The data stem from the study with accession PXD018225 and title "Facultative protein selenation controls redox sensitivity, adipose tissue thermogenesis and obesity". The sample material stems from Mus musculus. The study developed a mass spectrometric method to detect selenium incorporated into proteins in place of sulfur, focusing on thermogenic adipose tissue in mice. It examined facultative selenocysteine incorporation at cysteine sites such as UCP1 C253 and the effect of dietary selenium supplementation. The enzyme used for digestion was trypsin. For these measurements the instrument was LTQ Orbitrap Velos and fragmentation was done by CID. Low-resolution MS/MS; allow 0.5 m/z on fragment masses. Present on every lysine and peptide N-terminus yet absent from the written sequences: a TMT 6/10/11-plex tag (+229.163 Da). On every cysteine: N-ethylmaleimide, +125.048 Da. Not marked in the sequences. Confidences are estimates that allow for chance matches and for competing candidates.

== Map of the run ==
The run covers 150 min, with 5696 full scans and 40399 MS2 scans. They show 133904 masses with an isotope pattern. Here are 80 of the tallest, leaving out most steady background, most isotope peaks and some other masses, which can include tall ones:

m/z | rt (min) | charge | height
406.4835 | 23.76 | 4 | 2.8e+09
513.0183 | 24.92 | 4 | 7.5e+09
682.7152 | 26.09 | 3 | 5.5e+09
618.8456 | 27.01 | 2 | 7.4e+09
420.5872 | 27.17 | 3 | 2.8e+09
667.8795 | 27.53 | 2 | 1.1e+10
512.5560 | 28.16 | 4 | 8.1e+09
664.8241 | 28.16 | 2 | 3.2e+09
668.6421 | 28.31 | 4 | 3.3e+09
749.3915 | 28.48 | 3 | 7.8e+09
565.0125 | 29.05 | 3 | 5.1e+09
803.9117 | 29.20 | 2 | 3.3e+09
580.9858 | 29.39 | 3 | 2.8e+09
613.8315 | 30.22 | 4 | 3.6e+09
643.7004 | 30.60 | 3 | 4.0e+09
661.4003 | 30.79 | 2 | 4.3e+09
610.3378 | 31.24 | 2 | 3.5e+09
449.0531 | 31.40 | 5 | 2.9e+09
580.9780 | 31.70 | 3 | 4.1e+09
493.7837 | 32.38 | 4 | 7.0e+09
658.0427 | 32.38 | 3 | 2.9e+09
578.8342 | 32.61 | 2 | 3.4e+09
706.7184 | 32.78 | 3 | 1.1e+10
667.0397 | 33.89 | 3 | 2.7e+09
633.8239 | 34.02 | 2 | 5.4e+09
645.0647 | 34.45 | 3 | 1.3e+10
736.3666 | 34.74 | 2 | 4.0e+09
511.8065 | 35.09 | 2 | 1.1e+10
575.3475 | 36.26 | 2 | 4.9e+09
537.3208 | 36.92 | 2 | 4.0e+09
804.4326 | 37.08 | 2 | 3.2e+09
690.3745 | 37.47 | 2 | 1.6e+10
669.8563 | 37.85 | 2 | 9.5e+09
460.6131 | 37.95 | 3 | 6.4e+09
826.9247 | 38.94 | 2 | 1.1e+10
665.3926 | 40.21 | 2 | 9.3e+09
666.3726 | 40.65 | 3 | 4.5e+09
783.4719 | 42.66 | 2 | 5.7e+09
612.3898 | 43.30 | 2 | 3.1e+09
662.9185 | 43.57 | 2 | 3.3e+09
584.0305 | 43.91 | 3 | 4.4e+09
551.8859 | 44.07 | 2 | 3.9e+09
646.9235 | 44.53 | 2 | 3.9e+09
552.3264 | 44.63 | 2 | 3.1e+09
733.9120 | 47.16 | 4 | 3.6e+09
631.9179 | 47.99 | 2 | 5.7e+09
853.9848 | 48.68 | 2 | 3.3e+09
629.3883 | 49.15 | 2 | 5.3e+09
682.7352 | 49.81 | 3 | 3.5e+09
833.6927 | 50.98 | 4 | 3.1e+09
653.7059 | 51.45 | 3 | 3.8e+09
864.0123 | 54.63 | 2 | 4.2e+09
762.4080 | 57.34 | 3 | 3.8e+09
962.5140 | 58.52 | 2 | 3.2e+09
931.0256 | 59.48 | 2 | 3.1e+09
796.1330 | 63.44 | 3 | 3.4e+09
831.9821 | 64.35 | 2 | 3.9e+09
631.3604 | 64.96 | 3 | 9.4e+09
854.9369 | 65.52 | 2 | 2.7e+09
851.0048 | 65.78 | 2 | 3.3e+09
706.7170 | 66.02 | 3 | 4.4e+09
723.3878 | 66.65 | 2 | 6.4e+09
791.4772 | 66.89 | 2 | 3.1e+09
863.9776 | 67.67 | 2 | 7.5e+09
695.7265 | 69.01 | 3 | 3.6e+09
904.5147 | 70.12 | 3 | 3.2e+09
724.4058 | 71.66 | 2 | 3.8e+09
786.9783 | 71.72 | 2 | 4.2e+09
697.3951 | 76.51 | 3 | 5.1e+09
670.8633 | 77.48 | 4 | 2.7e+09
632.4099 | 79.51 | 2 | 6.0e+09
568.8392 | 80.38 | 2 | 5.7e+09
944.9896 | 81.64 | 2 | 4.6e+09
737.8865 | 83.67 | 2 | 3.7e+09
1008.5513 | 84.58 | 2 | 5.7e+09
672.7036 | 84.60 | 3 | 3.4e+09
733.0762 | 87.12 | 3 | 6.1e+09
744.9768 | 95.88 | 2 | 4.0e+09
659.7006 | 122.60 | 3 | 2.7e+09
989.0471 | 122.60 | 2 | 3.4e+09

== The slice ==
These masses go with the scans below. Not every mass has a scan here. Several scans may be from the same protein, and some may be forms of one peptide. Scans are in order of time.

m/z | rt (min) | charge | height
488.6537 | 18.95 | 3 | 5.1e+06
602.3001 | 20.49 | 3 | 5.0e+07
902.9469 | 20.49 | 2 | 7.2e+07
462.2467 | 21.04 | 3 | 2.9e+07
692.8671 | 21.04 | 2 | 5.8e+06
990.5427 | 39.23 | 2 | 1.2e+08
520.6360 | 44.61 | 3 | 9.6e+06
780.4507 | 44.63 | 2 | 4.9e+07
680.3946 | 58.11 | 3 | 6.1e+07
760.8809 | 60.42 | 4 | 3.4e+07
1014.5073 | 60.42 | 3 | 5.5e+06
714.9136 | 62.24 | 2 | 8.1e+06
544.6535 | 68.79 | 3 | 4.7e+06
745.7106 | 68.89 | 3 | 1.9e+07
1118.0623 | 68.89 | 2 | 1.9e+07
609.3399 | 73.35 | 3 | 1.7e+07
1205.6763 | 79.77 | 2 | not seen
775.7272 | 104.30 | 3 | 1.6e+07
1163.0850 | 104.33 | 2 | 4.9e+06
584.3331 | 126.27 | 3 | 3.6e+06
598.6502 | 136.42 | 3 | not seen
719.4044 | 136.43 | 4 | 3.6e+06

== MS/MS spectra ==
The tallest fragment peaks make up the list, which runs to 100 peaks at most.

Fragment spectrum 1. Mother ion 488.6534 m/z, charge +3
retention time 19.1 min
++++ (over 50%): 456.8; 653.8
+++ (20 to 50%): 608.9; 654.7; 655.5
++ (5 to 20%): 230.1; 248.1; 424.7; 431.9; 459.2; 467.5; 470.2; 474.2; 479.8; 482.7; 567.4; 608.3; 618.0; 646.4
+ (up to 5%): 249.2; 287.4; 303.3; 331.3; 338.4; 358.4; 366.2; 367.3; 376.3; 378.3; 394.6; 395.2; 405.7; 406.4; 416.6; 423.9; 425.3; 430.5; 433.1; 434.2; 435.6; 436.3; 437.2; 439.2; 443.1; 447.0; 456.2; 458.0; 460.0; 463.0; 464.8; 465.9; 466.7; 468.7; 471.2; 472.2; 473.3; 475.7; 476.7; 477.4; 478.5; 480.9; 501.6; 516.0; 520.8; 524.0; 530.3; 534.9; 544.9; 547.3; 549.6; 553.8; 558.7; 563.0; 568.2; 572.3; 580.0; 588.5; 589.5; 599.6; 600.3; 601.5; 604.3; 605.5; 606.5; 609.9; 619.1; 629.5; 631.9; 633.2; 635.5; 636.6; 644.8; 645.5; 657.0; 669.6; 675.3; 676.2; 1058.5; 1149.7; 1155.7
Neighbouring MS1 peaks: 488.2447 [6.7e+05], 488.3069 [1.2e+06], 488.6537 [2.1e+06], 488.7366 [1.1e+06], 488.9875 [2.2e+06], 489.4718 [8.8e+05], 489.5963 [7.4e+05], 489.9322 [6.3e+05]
Peptide call: TSEAIKK 0.85 / something else 0.15
From: Mitochondrial import inner membrane translocase subunit TIM44 (Timm44, O35857)
Marked peaks: y1 (376.3); y4++ (459.2); y5++ (524.0); y6++ (567.4); b1 (331.3); b3 (547.3); b6++ (544.9); prec-H2O+++ (482.7)

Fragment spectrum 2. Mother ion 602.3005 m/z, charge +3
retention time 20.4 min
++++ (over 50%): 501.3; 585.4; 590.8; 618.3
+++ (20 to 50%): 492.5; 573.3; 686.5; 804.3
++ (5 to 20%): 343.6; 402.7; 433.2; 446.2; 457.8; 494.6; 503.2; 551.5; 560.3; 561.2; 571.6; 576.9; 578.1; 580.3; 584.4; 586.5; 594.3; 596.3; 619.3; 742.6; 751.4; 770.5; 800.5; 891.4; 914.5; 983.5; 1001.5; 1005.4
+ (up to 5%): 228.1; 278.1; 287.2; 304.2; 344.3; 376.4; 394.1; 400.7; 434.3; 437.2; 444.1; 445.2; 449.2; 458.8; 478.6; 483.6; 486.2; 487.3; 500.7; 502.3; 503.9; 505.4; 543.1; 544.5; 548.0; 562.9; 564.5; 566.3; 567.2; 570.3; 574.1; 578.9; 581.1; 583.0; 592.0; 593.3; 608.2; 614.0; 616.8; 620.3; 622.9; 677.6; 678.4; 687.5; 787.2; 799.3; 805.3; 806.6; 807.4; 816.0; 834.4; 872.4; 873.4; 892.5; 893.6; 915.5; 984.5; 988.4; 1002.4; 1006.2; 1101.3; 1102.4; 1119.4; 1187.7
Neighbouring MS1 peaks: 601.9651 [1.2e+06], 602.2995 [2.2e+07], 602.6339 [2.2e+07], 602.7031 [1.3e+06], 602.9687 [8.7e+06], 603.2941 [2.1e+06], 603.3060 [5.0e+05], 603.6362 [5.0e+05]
Peptide call: NTQINNSWGQEER 0.99
From: Galectin-9 (Lgals9, O08573)
Marked peaks: y2 (304.2); y3 (433.2); y4 (561.2); y5 (618.3); y6 (804.3); y6++ (402.7); y7 (891.4); y7++ (446.2); y8 (1005.4); y8++ (503.2); y9 (1119.4); y9++ (560.3); y10++ (616.8); b3 (573.3); b4 (686.5); b5 (800.5); b6 (914.5); b6++ (457.8); b7 (1001.5); b7++ (501.3); b8++ (594.3); b9++ (622.9); b11++ (751.4); b12++ (816.0); y7-H2O++ (437.2); y8-NH3 (988.4); b7-H2O (983.5); b7-H2O++ (492.5); b8-H2O++ (585.4); prec-H2O+++ (596.3); y3 isotope (434.3); b3 isotope (574.1); y5 isotope (619.3); b4 isotope (687.5); y6 isotope (805.3); y7 isotope (892.5); b6 isotope (915.5); b7 isotope (1002.4); y8 isotope (1006.2)

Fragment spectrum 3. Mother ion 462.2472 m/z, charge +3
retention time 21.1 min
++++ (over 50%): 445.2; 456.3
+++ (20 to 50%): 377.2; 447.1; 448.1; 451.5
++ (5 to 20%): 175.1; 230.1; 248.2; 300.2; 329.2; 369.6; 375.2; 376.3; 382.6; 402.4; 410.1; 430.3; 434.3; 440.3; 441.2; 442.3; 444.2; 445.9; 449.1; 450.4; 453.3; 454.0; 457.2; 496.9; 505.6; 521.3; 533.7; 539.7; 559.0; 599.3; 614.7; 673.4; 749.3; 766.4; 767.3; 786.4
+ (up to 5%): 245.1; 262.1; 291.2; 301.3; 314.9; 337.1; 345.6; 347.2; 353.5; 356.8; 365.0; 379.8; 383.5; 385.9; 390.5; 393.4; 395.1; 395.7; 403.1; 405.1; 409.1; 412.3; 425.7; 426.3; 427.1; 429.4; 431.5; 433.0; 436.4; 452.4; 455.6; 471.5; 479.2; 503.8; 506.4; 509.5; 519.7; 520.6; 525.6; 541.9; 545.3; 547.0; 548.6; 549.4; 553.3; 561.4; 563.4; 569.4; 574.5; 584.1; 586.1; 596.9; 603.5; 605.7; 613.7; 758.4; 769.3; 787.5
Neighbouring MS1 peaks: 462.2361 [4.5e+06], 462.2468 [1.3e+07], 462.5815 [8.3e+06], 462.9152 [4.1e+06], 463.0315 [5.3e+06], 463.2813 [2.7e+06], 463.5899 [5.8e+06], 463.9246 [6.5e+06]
Peptide call: CSQLHSLSR 0.95
From: T-cell activation inhibitor, mitochondrial (TCAIM, Q66JZ4)
Marked peaks: y1 (175.1); y3 (375.2); y5 (599.3); y5++ (300.2); b2 (545.3); b3 (673.4); b4 (786.4); b5-H2O++ (453.3); prec-H2O+++ (456.3); b4 isotope (787.5)

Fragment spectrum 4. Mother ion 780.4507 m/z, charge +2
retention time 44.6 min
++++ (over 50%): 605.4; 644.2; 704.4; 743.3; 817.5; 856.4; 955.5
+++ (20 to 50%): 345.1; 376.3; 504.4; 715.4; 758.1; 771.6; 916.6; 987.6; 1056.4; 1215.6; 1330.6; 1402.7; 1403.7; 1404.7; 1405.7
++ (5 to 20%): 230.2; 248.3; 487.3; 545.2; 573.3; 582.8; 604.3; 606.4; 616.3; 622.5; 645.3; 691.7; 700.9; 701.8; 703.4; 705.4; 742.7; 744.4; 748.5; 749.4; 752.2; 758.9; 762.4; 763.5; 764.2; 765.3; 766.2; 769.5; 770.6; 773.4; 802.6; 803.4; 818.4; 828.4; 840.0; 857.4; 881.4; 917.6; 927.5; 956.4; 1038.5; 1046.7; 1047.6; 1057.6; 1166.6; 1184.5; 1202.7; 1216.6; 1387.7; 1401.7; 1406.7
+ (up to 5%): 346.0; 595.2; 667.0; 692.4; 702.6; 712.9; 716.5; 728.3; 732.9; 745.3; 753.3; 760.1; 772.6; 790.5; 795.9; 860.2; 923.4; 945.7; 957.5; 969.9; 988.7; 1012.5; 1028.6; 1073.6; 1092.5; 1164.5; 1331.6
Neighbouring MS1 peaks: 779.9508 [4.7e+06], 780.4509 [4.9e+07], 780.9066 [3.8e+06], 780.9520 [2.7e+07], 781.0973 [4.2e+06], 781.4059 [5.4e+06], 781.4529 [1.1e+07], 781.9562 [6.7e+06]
Peptide call: DCAVIVTQK 0.99
From: Proteasome subunit alpha type-6 (Psma6, Q9QUM9)
Marked peaks: y1 (376.3); y2 (504.4); y3 (605.4); y4 (704.4); y5 (817.5); y6 (916.6); y7 (987.6); y8 (1215.6); b1 (345.1); b2 (573.3); b3 (644.2); b4 (743.3); b5 (856.4); b6 (955.5); b7 (1056.4); b8 (1184.5); y2-NH3 (487.3); b7-H2O (1038.5); b8-H2O (1166.6); a2 (545.2); a3 (616.3); a4 (715.4); a5 (828.4); a6 (927.5); a7 (1028.6); prec-H2O++ (771.6); y3 isotope (606.4); b3 isotope (645.3); y4 isotope (705.4); b4 isotope (744.4); y5 isotope (818.4); b5 isotope (857.4); y6 isotope (917.6); b6 isotope (956.4); y7 isotope (988.7); b7 isotope (1057.6); y8 isotope (1216.6)

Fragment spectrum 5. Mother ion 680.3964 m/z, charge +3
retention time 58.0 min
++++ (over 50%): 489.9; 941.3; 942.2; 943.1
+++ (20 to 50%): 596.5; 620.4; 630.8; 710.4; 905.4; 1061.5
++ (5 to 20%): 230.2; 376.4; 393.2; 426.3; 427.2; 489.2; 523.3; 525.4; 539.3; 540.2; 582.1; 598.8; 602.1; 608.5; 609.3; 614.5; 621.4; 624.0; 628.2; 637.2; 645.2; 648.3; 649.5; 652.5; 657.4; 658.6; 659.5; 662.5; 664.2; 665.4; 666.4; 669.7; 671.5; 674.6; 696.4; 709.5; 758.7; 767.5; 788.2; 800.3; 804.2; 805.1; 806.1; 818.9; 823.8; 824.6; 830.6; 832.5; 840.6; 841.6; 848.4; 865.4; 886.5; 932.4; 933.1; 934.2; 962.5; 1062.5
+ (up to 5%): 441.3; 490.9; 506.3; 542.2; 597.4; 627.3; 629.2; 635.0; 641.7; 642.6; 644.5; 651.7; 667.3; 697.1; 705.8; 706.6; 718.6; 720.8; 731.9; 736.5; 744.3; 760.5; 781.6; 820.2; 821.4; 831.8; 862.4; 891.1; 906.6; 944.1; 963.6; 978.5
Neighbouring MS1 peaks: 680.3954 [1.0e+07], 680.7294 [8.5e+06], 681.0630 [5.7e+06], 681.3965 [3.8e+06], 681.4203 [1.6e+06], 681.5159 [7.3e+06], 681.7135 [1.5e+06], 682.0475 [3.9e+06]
Peptide call: YLKDVNCPFK 0.99
From: RNA transcription, translation and transport factor protein (RTRAF, Q9CQE8)
Marked peaks: y1 (376.4); y2 (523.3); y3 (620.4); y4 (848.4); y5 (962.5); y6 (1061.5); y8++ (767.5); b1 (393.2); b4 (978.5); b4++ (489.9); b5++ (539.3); b6++ (596.5); b7++ (710.4); b9++ (832.5); prec-H2O+++ (674.6); y3 isotope (621.4); y5 isotope (963.6); y6 isotope (1062.5)

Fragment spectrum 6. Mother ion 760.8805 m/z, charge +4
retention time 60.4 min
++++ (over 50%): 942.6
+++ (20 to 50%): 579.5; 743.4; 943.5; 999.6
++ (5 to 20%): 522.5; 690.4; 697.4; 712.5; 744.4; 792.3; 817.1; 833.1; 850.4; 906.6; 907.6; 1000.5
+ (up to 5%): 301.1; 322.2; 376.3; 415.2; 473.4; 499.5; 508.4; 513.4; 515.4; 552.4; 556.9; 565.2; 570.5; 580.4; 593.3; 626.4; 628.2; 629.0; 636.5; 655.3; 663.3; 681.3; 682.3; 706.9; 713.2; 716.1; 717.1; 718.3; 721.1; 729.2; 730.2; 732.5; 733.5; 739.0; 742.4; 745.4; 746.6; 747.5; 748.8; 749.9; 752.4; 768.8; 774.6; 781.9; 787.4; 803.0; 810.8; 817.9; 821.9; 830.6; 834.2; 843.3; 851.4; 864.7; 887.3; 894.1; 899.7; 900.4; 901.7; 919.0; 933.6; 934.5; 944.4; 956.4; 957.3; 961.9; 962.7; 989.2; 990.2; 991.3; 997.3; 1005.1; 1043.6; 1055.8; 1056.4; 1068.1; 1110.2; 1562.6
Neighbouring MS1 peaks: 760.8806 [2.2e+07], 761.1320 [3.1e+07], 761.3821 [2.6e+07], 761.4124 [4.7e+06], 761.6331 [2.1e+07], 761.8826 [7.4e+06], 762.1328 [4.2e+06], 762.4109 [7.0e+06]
Peptide call: LTALDYHNPSGFNCKDETEFR 0.99
From: RNA transcription, translation and transport factor protein (RTRAF, Q9CQE8)
Marked peaks: y2 (322.2); y5 (681.3); y11++ (850.4); y13++ (942.6); y14++ (999.6); y15++ (1068.1); y15+++ (712.5); b5 (743.4); b6 (906.6); b7++ (522.5); b8++ (579.5); y13-H2O++ (933.6); y5 isotope (682.3); b5 isotope (744.4)

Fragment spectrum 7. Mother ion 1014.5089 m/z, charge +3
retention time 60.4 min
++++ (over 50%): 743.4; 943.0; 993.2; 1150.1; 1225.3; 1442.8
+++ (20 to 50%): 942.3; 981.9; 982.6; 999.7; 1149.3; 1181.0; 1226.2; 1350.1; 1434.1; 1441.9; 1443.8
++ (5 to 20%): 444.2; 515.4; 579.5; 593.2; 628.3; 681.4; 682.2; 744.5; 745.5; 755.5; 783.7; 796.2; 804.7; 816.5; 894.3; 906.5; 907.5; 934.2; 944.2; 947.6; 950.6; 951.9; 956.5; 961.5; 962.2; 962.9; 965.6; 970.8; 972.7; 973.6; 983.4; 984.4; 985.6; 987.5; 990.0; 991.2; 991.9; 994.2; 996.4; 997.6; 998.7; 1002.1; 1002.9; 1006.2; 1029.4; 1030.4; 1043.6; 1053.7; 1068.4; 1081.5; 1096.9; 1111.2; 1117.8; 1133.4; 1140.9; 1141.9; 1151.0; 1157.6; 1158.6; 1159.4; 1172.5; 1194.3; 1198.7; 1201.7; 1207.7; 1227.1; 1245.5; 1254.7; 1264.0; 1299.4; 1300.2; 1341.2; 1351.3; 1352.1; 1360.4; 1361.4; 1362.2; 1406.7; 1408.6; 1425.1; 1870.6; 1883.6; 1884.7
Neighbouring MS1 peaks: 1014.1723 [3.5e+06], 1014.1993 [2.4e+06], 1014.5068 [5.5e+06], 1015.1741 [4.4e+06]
Against scan 6, this peptide measures about 1.01 Da heavier. The peaks in common include that scan's b5, b6, b8++, y5, y13++, y14++ and y15++.
Peptide call: LTALDYHNPSGFN(+0.98)CKDETEFR 0.55 / LTALDYHN(+0.98)PSGFNCKDETEFR 0.20 / LTALDYHNPSGFNCKDETEFR at M+1 0.15
Either deamidation, or the instrument picked a heavier isotope.
From: RNA transcription, translation and transport factor protein (RTRAF, Q9CQE8)
Marked peaks for the first candidate: y5 (681.4); y6 (796.2); y12++ (894.3); y13 (1884.7); y13++ (943.0); y14++ (999.7); y15++ (1068.4); y16++ (1150.1); y17++ (1207.7); y18++ (1264.0); y19++ (1299.4); y20++ (1350.1); b2 (444.2); b3 (515.4); b4 (628.3); b5 (743.4); b6 (906.5); b7 (1043.6); b8 (1157.6); b8++ (579.5); b9 (1254.7); b16++ (1181.0); b17++ (1245.5); b20++ (1434.1); b20+++ (956.5); y20-H2O++ (1341.2); b20-H2O++ (1425.1); y5 isotope (682.2); b5 isotope (744.5); b6 isotope (907.5)

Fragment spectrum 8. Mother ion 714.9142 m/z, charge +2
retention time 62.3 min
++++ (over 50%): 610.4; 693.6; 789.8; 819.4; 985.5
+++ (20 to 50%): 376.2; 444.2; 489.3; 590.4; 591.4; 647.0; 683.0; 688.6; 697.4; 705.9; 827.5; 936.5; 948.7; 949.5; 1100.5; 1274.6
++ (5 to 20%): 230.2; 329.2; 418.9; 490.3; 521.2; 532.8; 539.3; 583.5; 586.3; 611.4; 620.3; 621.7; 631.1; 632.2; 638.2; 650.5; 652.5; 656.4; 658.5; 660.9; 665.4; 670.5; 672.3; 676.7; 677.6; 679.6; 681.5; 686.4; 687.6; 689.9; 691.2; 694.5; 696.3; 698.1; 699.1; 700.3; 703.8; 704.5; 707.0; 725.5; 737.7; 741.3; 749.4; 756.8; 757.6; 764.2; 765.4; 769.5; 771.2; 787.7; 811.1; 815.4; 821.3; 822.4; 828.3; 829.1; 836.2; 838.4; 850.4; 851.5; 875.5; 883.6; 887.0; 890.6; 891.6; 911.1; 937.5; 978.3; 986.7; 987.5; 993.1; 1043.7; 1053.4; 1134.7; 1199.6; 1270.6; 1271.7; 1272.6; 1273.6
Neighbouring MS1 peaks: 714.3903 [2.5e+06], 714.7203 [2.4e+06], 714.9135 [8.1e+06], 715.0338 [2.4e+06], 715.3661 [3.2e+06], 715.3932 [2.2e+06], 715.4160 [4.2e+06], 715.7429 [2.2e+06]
Peptide call: VDFIDAYK 0.99
From: Tetratricopeptide repeat domain 13 (Ttc13, A0A1L1SSC7)
Marked peaks: y1 (376.2); y2 (539.3); y3 (610.4); y4 (725.5); y5 (838.4); y6 (985.5); y7 (1100.5); b1 (329.2); b2 (444.2); b5 (819.4); b7 (1053.4); prec-H2O++ (705.9); y3 isotope (611.4)

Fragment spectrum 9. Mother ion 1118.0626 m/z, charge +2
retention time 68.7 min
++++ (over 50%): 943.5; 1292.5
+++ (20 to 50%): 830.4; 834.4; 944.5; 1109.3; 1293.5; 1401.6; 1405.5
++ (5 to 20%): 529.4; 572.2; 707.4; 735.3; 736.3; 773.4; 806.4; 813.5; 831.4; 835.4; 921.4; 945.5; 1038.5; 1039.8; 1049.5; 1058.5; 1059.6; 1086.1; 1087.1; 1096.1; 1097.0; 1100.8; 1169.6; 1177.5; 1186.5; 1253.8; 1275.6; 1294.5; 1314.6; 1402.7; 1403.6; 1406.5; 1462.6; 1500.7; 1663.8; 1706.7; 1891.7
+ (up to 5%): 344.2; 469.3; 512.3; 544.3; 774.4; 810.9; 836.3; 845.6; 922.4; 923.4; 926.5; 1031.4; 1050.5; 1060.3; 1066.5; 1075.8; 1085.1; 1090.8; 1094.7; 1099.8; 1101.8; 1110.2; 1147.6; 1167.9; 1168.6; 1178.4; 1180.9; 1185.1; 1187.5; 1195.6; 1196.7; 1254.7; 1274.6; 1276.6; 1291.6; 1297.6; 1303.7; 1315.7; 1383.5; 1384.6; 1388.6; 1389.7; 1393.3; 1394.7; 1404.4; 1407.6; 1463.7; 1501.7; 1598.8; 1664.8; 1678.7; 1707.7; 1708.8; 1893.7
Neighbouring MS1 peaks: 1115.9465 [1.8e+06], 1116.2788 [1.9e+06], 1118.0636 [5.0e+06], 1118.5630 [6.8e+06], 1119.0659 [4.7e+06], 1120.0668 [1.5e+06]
Peptide call: NCYVSQQDLGPFPSGIR 0.99
From: Sphingomyelin phosphodiesterase 2 (Smpd2, O70572)
Marked peaks: y5 (529.4); y7 (773.4); y8 (830.4); y9 (943.5); y10 (1058.5); y11 (1186.5); y12 (1314.6); y13 (1401.6); y14 (1500.7); y15 (1663.8); b1 (344.2); b2 (572.2); b3 (735.3); b4 (834.4); b5 (921.4); b6 (1049.5); b7 (1177.5); b8 (1292.5); b9 (1405.5); b10 (1462.6); b12 (1706.7); y9-NH3 (926.5); y11-H2O (1168.6); y11-NH3 (1169.6); y12-NH3 (1297.6); b6-H2O (1031.4); b8-H2O (1274.6); b8-NH3 (1275.6); b9-NH3 (1388.6); a2 (544.3); a3 (707.4); a4 (806.4); a12 (1678.7); prec-H2O++ (1109.3); b3 isotope (736.3); y7 isotope (774.4); y8 isotope (831.4); b4 isotope (835.4); b5 isotope (922.4); y9 isotope (944.5); b6 isotope (1050.5); y10 isotope (1059.6); b7 isotope (1178.4); y11 isotope (1187.5); b8-NH3 isotope (1276.6); b8 isotope (1293.5); y12 isotope (1315.7); b9-NH3 isotope (1389.7); y13 isotope (1402.7); b9 isotope (1406.5); b10 isotope (1463.7); y14 isotope (1501.7); y15 isotope (1664.8); b12 isotope (1707.7)

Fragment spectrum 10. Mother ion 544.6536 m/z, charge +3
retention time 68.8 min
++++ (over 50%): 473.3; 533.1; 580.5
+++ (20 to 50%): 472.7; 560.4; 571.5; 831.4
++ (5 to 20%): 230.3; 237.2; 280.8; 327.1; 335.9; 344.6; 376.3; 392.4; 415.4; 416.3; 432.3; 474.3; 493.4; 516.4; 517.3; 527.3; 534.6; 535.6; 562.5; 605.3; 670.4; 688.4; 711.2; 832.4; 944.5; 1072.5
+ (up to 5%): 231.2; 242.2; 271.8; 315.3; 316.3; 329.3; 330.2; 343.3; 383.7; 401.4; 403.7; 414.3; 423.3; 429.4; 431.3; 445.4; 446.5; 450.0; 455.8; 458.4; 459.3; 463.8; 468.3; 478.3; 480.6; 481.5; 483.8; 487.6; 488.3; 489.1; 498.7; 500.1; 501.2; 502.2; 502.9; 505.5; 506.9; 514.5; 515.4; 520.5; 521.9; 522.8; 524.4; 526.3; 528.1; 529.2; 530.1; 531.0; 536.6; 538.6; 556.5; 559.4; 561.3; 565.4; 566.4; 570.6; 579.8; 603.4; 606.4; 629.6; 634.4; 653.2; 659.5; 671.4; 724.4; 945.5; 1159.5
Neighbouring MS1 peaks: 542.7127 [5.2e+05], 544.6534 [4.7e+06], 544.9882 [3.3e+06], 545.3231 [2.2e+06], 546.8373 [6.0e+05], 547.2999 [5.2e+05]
Peptide call: LDFPELQSPK 0.99
From: Selenocysteine insertion sequence-binding protein 2 (Secisbp2, Q3U1C4)
Marked peaks: y1 (376.3); y2 (473.3); y2++ (237.2); y3 (560.4); y4 (688.4); y4++ (344.6); y5++ (401.4); b1 (343.3); b2 (458.4); b3 (605.3); b5 (831.4); b6 (944.5); b6++ (472.7); b7 (1072.5); b8 (1159.5); b8++ (580.5); y4-H2O (670.4); b8-H2O++ (571.5); y2 isotope (474.3); y3 isotope (561.3); b3 isotope (606.4); y4-H2O isotope (671.4); b5 isotope (832.4); b6 isotope (945.5)

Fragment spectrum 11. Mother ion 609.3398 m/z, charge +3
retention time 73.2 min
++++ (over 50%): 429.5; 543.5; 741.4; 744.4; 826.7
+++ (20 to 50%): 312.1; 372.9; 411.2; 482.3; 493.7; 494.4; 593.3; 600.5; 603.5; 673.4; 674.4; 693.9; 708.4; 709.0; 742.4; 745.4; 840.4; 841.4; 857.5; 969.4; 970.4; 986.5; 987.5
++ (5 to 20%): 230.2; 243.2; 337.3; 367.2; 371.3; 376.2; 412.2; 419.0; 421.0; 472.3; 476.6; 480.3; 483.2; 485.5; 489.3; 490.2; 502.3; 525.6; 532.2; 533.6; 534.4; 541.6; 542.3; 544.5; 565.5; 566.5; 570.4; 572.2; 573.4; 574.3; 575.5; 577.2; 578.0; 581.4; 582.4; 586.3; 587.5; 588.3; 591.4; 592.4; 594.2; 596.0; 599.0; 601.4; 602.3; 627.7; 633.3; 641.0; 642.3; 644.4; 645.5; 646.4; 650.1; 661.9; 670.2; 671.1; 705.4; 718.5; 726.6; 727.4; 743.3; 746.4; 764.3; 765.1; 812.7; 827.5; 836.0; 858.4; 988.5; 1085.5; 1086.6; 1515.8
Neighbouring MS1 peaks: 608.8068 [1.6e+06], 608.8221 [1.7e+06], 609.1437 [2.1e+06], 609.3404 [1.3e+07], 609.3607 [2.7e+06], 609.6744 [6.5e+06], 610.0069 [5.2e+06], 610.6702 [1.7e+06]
Peptide call: AMGLAALEVMQAVHR 0.99
From: Tetratricopeptide repeat domain 13 (Ttc13, A0A1L1SSC7)
Marked peaks: y2 (312.1); y3 (411.2); y4 (482.3); y6 (741.4); y6++ (371.3); y7 (840.4); y7++ (421.0); y8 (969.4); y8++ (485.5); y10++ (577.2); b3 (489.3); b4 (602.3); b5 (673.4); b6 (744.4); b6++ (372.9); b7 (857.5); b7++ (429.5); b8 (986.5); b8++ (493.7); b9 (1085.5); b9++ (543.5); b12++ (708.4); b14++ (826.7); y5-H2O (592.4); y5-NH3 (593.3); a4 (574.3); prec-H2O+++ (603.5); y3 isotope (412.2); y4 isotope (483.2); b5 isotope (674.4); b6 isotope (745.4); y8 isotope (970.4)

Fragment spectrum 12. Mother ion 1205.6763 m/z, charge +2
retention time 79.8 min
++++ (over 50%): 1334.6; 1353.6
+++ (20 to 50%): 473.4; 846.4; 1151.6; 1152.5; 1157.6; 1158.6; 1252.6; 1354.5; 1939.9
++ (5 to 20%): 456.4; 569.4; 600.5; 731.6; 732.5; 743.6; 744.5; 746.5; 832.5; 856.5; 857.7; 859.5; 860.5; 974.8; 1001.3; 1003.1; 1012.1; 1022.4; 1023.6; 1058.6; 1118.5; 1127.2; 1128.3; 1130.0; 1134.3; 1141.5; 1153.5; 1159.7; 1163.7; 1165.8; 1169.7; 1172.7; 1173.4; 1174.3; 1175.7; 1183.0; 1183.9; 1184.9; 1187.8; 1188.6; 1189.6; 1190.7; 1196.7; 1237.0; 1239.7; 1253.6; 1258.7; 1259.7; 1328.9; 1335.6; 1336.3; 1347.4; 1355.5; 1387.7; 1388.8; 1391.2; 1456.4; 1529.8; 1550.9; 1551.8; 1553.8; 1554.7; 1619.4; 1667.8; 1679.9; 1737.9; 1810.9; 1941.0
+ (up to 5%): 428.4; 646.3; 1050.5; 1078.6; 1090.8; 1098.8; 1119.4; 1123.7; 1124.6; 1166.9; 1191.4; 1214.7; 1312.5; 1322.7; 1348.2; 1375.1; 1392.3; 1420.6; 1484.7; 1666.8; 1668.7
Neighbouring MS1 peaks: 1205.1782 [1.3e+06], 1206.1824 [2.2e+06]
Peptide call: LGSLMQYETPGFLPNKR at M+1 0.60 / LGSLMQYETPGFLPN(+0.98)KR 0.20 / LGSLMQ(+0.98)YETPGFLPNKR 0.10
Either deamidation, or the instrument picked a heavier isotope.
From: Tetratricopeptide repeat domain 13 (Ttc13, A0A1L1SSC7)
Marked peaks for the first candidate: y3 (646.3); y4 (743.6); y5 (856.5); y8 (1157.6); y9 (1258.7); y10 (1387.7); y11 (1550.9); b4 (600.5); b6 (859.5); b7 (1022.4); b8 (1151.6); b9 (1252.6); b12 (1553.8); b13 (1666.8); y4 isotope (744.5); b6 isotope (860.5); b8 isotope (1152.5); b9 isotope (1253.6); y9 isotope (1259.7); y11 isotope (1551.8); b12 isotope (1554.7)

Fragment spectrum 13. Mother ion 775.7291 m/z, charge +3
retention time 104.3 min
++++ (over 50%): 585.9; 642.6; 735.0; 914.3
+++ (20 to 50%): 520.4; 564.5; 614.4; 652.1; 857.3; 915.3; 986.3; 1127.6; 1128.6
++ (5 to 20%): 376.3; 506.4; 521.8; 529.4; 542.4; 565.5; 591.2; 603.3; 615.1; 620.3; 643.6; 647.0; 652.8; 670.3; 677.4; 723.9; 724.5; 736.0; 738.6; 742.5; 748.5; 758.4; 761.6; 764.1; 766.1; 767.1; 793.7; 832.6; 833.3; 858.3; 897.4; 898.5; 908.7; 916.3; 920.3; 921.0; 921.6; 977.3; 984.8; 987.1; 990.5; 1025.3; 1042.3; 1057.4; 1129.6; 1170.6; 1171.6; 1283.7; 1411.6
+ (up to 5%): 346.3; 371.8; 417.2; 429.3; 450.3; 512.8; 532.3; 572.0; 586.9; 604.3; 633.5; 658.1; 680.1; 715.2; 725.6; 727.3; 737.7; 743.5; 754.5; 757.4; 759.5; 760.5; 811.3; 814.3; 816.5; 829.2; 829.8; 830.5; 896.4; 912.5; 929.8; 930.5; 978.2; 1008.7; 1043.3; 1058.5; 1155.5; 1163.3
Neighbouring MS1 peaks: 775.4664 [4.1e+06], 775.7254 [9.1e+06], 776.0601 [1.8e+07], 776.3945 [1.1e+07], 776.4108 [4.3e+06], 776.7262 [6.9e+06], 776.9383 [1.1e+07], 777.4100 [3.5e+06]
Peptide call: AIQTVSCLLQGPCDAGNR 0.99
From: Protein unc-45 homolog A (Unc45a, Q99KD5)
Marked peaks: y3 (346.3); y4 (417.2); y5 (532.3); y7 (857.3); y8 (914.3); y9 (1042.3); y9++ (521.8); y10 (1155.5); b3 (542.4); b5 (742.5); b7 (1057.4); b7++ (529.4); b8 (1170.6); b8++ (585.9); b9 (1283.7); b9++ (642.6); b10 (1411.6); b11++ (735.0); b15++ (990.5); y9-NH3 (1025.3); y14-NH3++ or y14-H2O++ (833.3); b5 isotope (743.5); y7 isotope (858.3); y8 isotope (915.3); y9 isotope (1043.3); b7 isotope (1058.5); b8 isotope (1171.6)

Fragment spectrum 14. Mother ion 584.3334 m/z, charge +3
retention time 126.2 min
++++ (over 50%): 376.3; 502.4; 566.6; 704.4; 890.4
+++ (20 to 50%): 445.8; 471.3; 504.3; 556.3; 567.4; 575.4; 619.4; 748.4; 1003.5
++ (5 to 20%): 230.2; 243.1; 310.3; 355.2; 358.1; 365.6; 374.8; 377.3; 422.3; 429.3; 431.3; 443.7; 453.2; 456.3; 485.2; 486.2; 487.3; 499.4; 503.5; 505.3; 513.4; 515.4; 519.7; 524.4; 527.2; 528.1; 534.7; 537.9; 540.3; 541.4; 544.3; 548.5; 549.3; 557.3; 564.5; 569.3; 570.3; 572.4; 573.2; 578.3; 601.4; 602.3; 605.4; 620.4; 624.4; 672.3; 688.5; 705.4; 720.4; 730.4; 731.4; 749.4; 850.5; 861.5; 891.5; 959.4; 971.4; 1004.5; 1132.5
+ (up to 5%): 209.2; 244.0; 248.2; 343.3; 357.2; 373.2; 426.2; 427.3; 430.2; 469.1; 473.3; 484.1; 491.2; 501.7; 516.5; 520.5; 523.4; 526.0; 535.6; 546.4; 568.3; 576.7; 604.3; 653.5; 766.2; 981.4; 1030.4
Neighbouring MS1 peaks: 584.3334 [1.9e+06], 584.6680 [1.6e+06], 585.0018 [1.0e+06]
Peptide call: N(+0.98)FIVWLEDQK 0.85 / something else 0.15
From: RNA transcription, translation and transport factor protein (RTRAF, Q9CQE8)
Marked peaks: y1 (376.3); y2 (504.3); y3 (619.4); y4 (748.4); y4++ (374.8); y5 (861.5); y5++ (431.3); y6++ (524.4); b3 (605.4); b4 (704.4); b5 (890.4); b5++ (445.8); b6 (1003.5); b6++ (502.4); b7++ (566.6); b9++ (688.5); y2-NH3 (487.3); y3-NH3 (602.3); y4-H2O (730.4); y6-H2O++ (515.4); prec-H2O+++ (578.3); y1 isotope (377.3); y2 isotope (505.3); y3 isotope (620.4); b4 isotope (705.4); y4 isotope (749.4); b5 isotope (891.5); b6 isotope (1004.5)

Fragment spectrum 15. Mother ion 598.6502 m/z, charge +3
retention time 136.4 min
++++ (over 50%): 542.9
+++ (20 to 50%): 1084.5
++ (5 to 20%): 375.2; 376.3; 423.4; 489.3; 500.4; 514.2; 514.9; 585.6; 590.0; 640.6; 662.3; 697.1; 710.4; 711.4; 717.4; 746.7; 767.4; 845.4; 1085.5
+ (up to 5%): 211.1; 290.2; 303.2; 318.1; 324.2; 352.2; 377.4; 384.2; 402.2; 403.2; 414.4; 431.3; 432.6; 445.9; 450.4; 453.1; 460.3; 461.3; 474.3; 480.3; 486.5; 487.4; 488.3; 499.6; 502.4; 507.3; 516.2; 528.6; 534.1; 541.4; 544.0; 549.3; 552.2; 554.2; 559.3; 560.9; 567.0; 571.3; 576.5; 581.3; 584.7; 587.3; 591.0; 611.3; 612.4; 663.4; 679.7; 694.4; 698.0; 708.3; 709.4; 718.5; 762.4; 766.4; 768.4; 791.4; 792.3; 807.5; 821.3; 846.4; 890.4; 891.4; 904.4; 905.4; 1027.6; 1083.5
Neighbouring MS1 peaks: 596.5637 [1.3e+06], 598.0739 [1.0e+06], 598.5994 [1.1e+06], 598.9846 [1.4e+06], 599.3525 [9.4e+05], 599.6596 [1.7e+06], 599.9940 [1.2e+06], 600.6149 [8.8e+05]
Peptide call: GMPFELCFLVQR 0.90
From: Galectin-9 (Lgals9, O08573)
Marked peaks: y3 (402.2); y6 (890.4); y7++ (502.4); b5 (791.4); b6 (904.4)

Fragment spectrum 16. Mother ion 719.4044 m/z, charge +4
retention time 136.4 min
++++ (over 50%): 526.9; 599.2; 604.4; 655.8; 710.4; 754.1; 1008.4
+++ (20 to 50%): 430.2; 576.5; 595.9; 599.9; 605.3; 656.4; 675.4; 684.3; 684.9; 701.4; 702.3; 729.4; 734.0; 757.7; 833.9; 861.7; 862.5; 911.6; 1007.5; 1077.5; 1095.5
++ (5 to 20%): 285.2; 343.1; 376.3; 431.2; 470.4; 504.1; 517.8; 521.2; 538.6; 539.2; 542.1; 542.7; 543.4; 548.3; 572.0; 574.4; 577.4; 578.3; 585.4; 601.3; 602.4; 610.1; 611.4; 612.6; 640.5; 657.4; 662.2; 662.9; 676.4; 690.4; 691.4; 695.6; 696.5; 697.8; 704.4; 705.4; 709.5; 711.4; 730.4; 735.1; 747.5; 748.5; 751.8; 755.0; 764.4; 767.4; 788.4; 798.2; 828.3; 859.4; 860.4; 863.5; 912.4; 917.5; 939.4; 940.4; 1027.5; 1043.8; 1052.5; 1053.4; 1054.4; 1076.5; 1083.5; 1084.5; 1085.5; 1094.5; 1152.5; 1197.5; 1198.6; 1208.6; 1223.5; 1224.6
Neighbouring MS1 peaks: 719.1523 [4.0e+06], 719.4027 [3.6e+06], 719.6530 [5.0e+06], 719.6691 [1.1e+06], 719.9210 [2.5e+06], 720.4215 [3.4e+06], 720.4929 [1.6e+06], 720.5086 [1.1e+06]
Peptide call: unassigned

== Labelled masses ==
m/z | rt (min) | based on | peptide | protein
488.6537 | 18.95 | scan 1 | TSEAIKK | Timm44
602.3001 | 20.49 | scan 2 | NTQINNSWGQEER | Lgals9
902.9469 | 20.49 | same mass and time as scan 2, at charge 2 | NTQINNSWGQEER | Lgals9
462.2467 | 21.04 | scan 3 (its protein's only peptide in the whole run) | CSQLHSLSR | TCAIM (rests on one peptide)
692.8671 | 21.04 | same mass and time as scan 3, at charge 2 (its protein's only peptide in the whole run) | CSQLHSLSR | TCAIM (rests on one peptide)
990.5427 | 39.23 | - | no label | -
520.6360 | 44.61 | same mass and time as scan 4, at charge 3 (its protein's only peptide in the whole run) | DCAVIVTQK | Psma6 (rests on one peptide)
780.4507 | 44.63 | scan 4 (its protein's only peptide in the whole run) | DCAVIVTQK | Psma6 (rests on one peptide)
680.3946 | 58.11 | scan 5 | YLKDVNCPFK | RTRAF
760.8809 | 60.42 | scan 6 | LTALDYHNPSGFNCKDETEFR | RTRAF
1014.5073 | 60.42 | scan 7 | LTALDYHNPSGFN(+0.98)CKDETEFR (uncertain) | RTRAF
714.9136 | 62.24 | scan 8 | VDFIDAYK | Ttc13
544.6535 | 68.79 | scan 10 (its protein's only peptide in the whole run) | LDFPELQSPK | Secisbp2 (rests on one peptide)
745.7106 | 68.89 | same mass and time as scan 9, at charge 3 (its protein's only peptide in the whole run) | NCYVSQQDLGPFPSGIR | Smpd2 (rests on one peptide)
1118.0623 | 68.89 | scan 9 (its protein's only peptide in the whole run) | NCYVSQQDLGPFPSGIR | Smpd2 (rests on one peptide)
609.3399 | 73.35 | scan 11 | AMGLAALEVMQAVHR | Ttc13
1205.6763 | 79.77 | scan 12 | LGSLMQYETPGFLPNKR at M+1 (uncertain) | Ttc13
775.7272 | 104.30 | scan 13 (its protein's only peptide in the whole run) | AIQTVSCLLQGPCDAGNR | Unc45a (rests on one peptide)
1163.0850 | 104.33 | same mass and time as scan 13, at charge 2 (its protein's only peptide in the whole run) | AIQTVSCLLQGPCDAGNR | Unc45a (rests on one peptide)
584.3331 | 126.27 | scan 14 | N(+0.98)FIVWLEDQK | RTRAF
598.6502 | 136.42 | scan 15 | GMPFELCFLVQR | Lgals9
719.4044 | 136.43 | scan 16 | no label | -

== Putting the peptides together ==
- Scans 2 and 15: 2 peptides of Galectin-9 (Lgals9, O08573). These scans cover residues 95-106 and 278-290 of its 353 residues.
- Scans 5, 6, 7 and 14: 3 peptides of RNA transcription, translation and transport factor protein (RTRAF, Q9CQE8). These scans cover residues 6-36 and 63-72 of its 244 residues.
- Scans 8, 11 and 12: 3 peptides of Tetratricopeptide repeat domain 13 (Ttc13, A0A1L1SSC7). These scans cover residues 299-306, 495-511 and 515-529 of its 844 residues.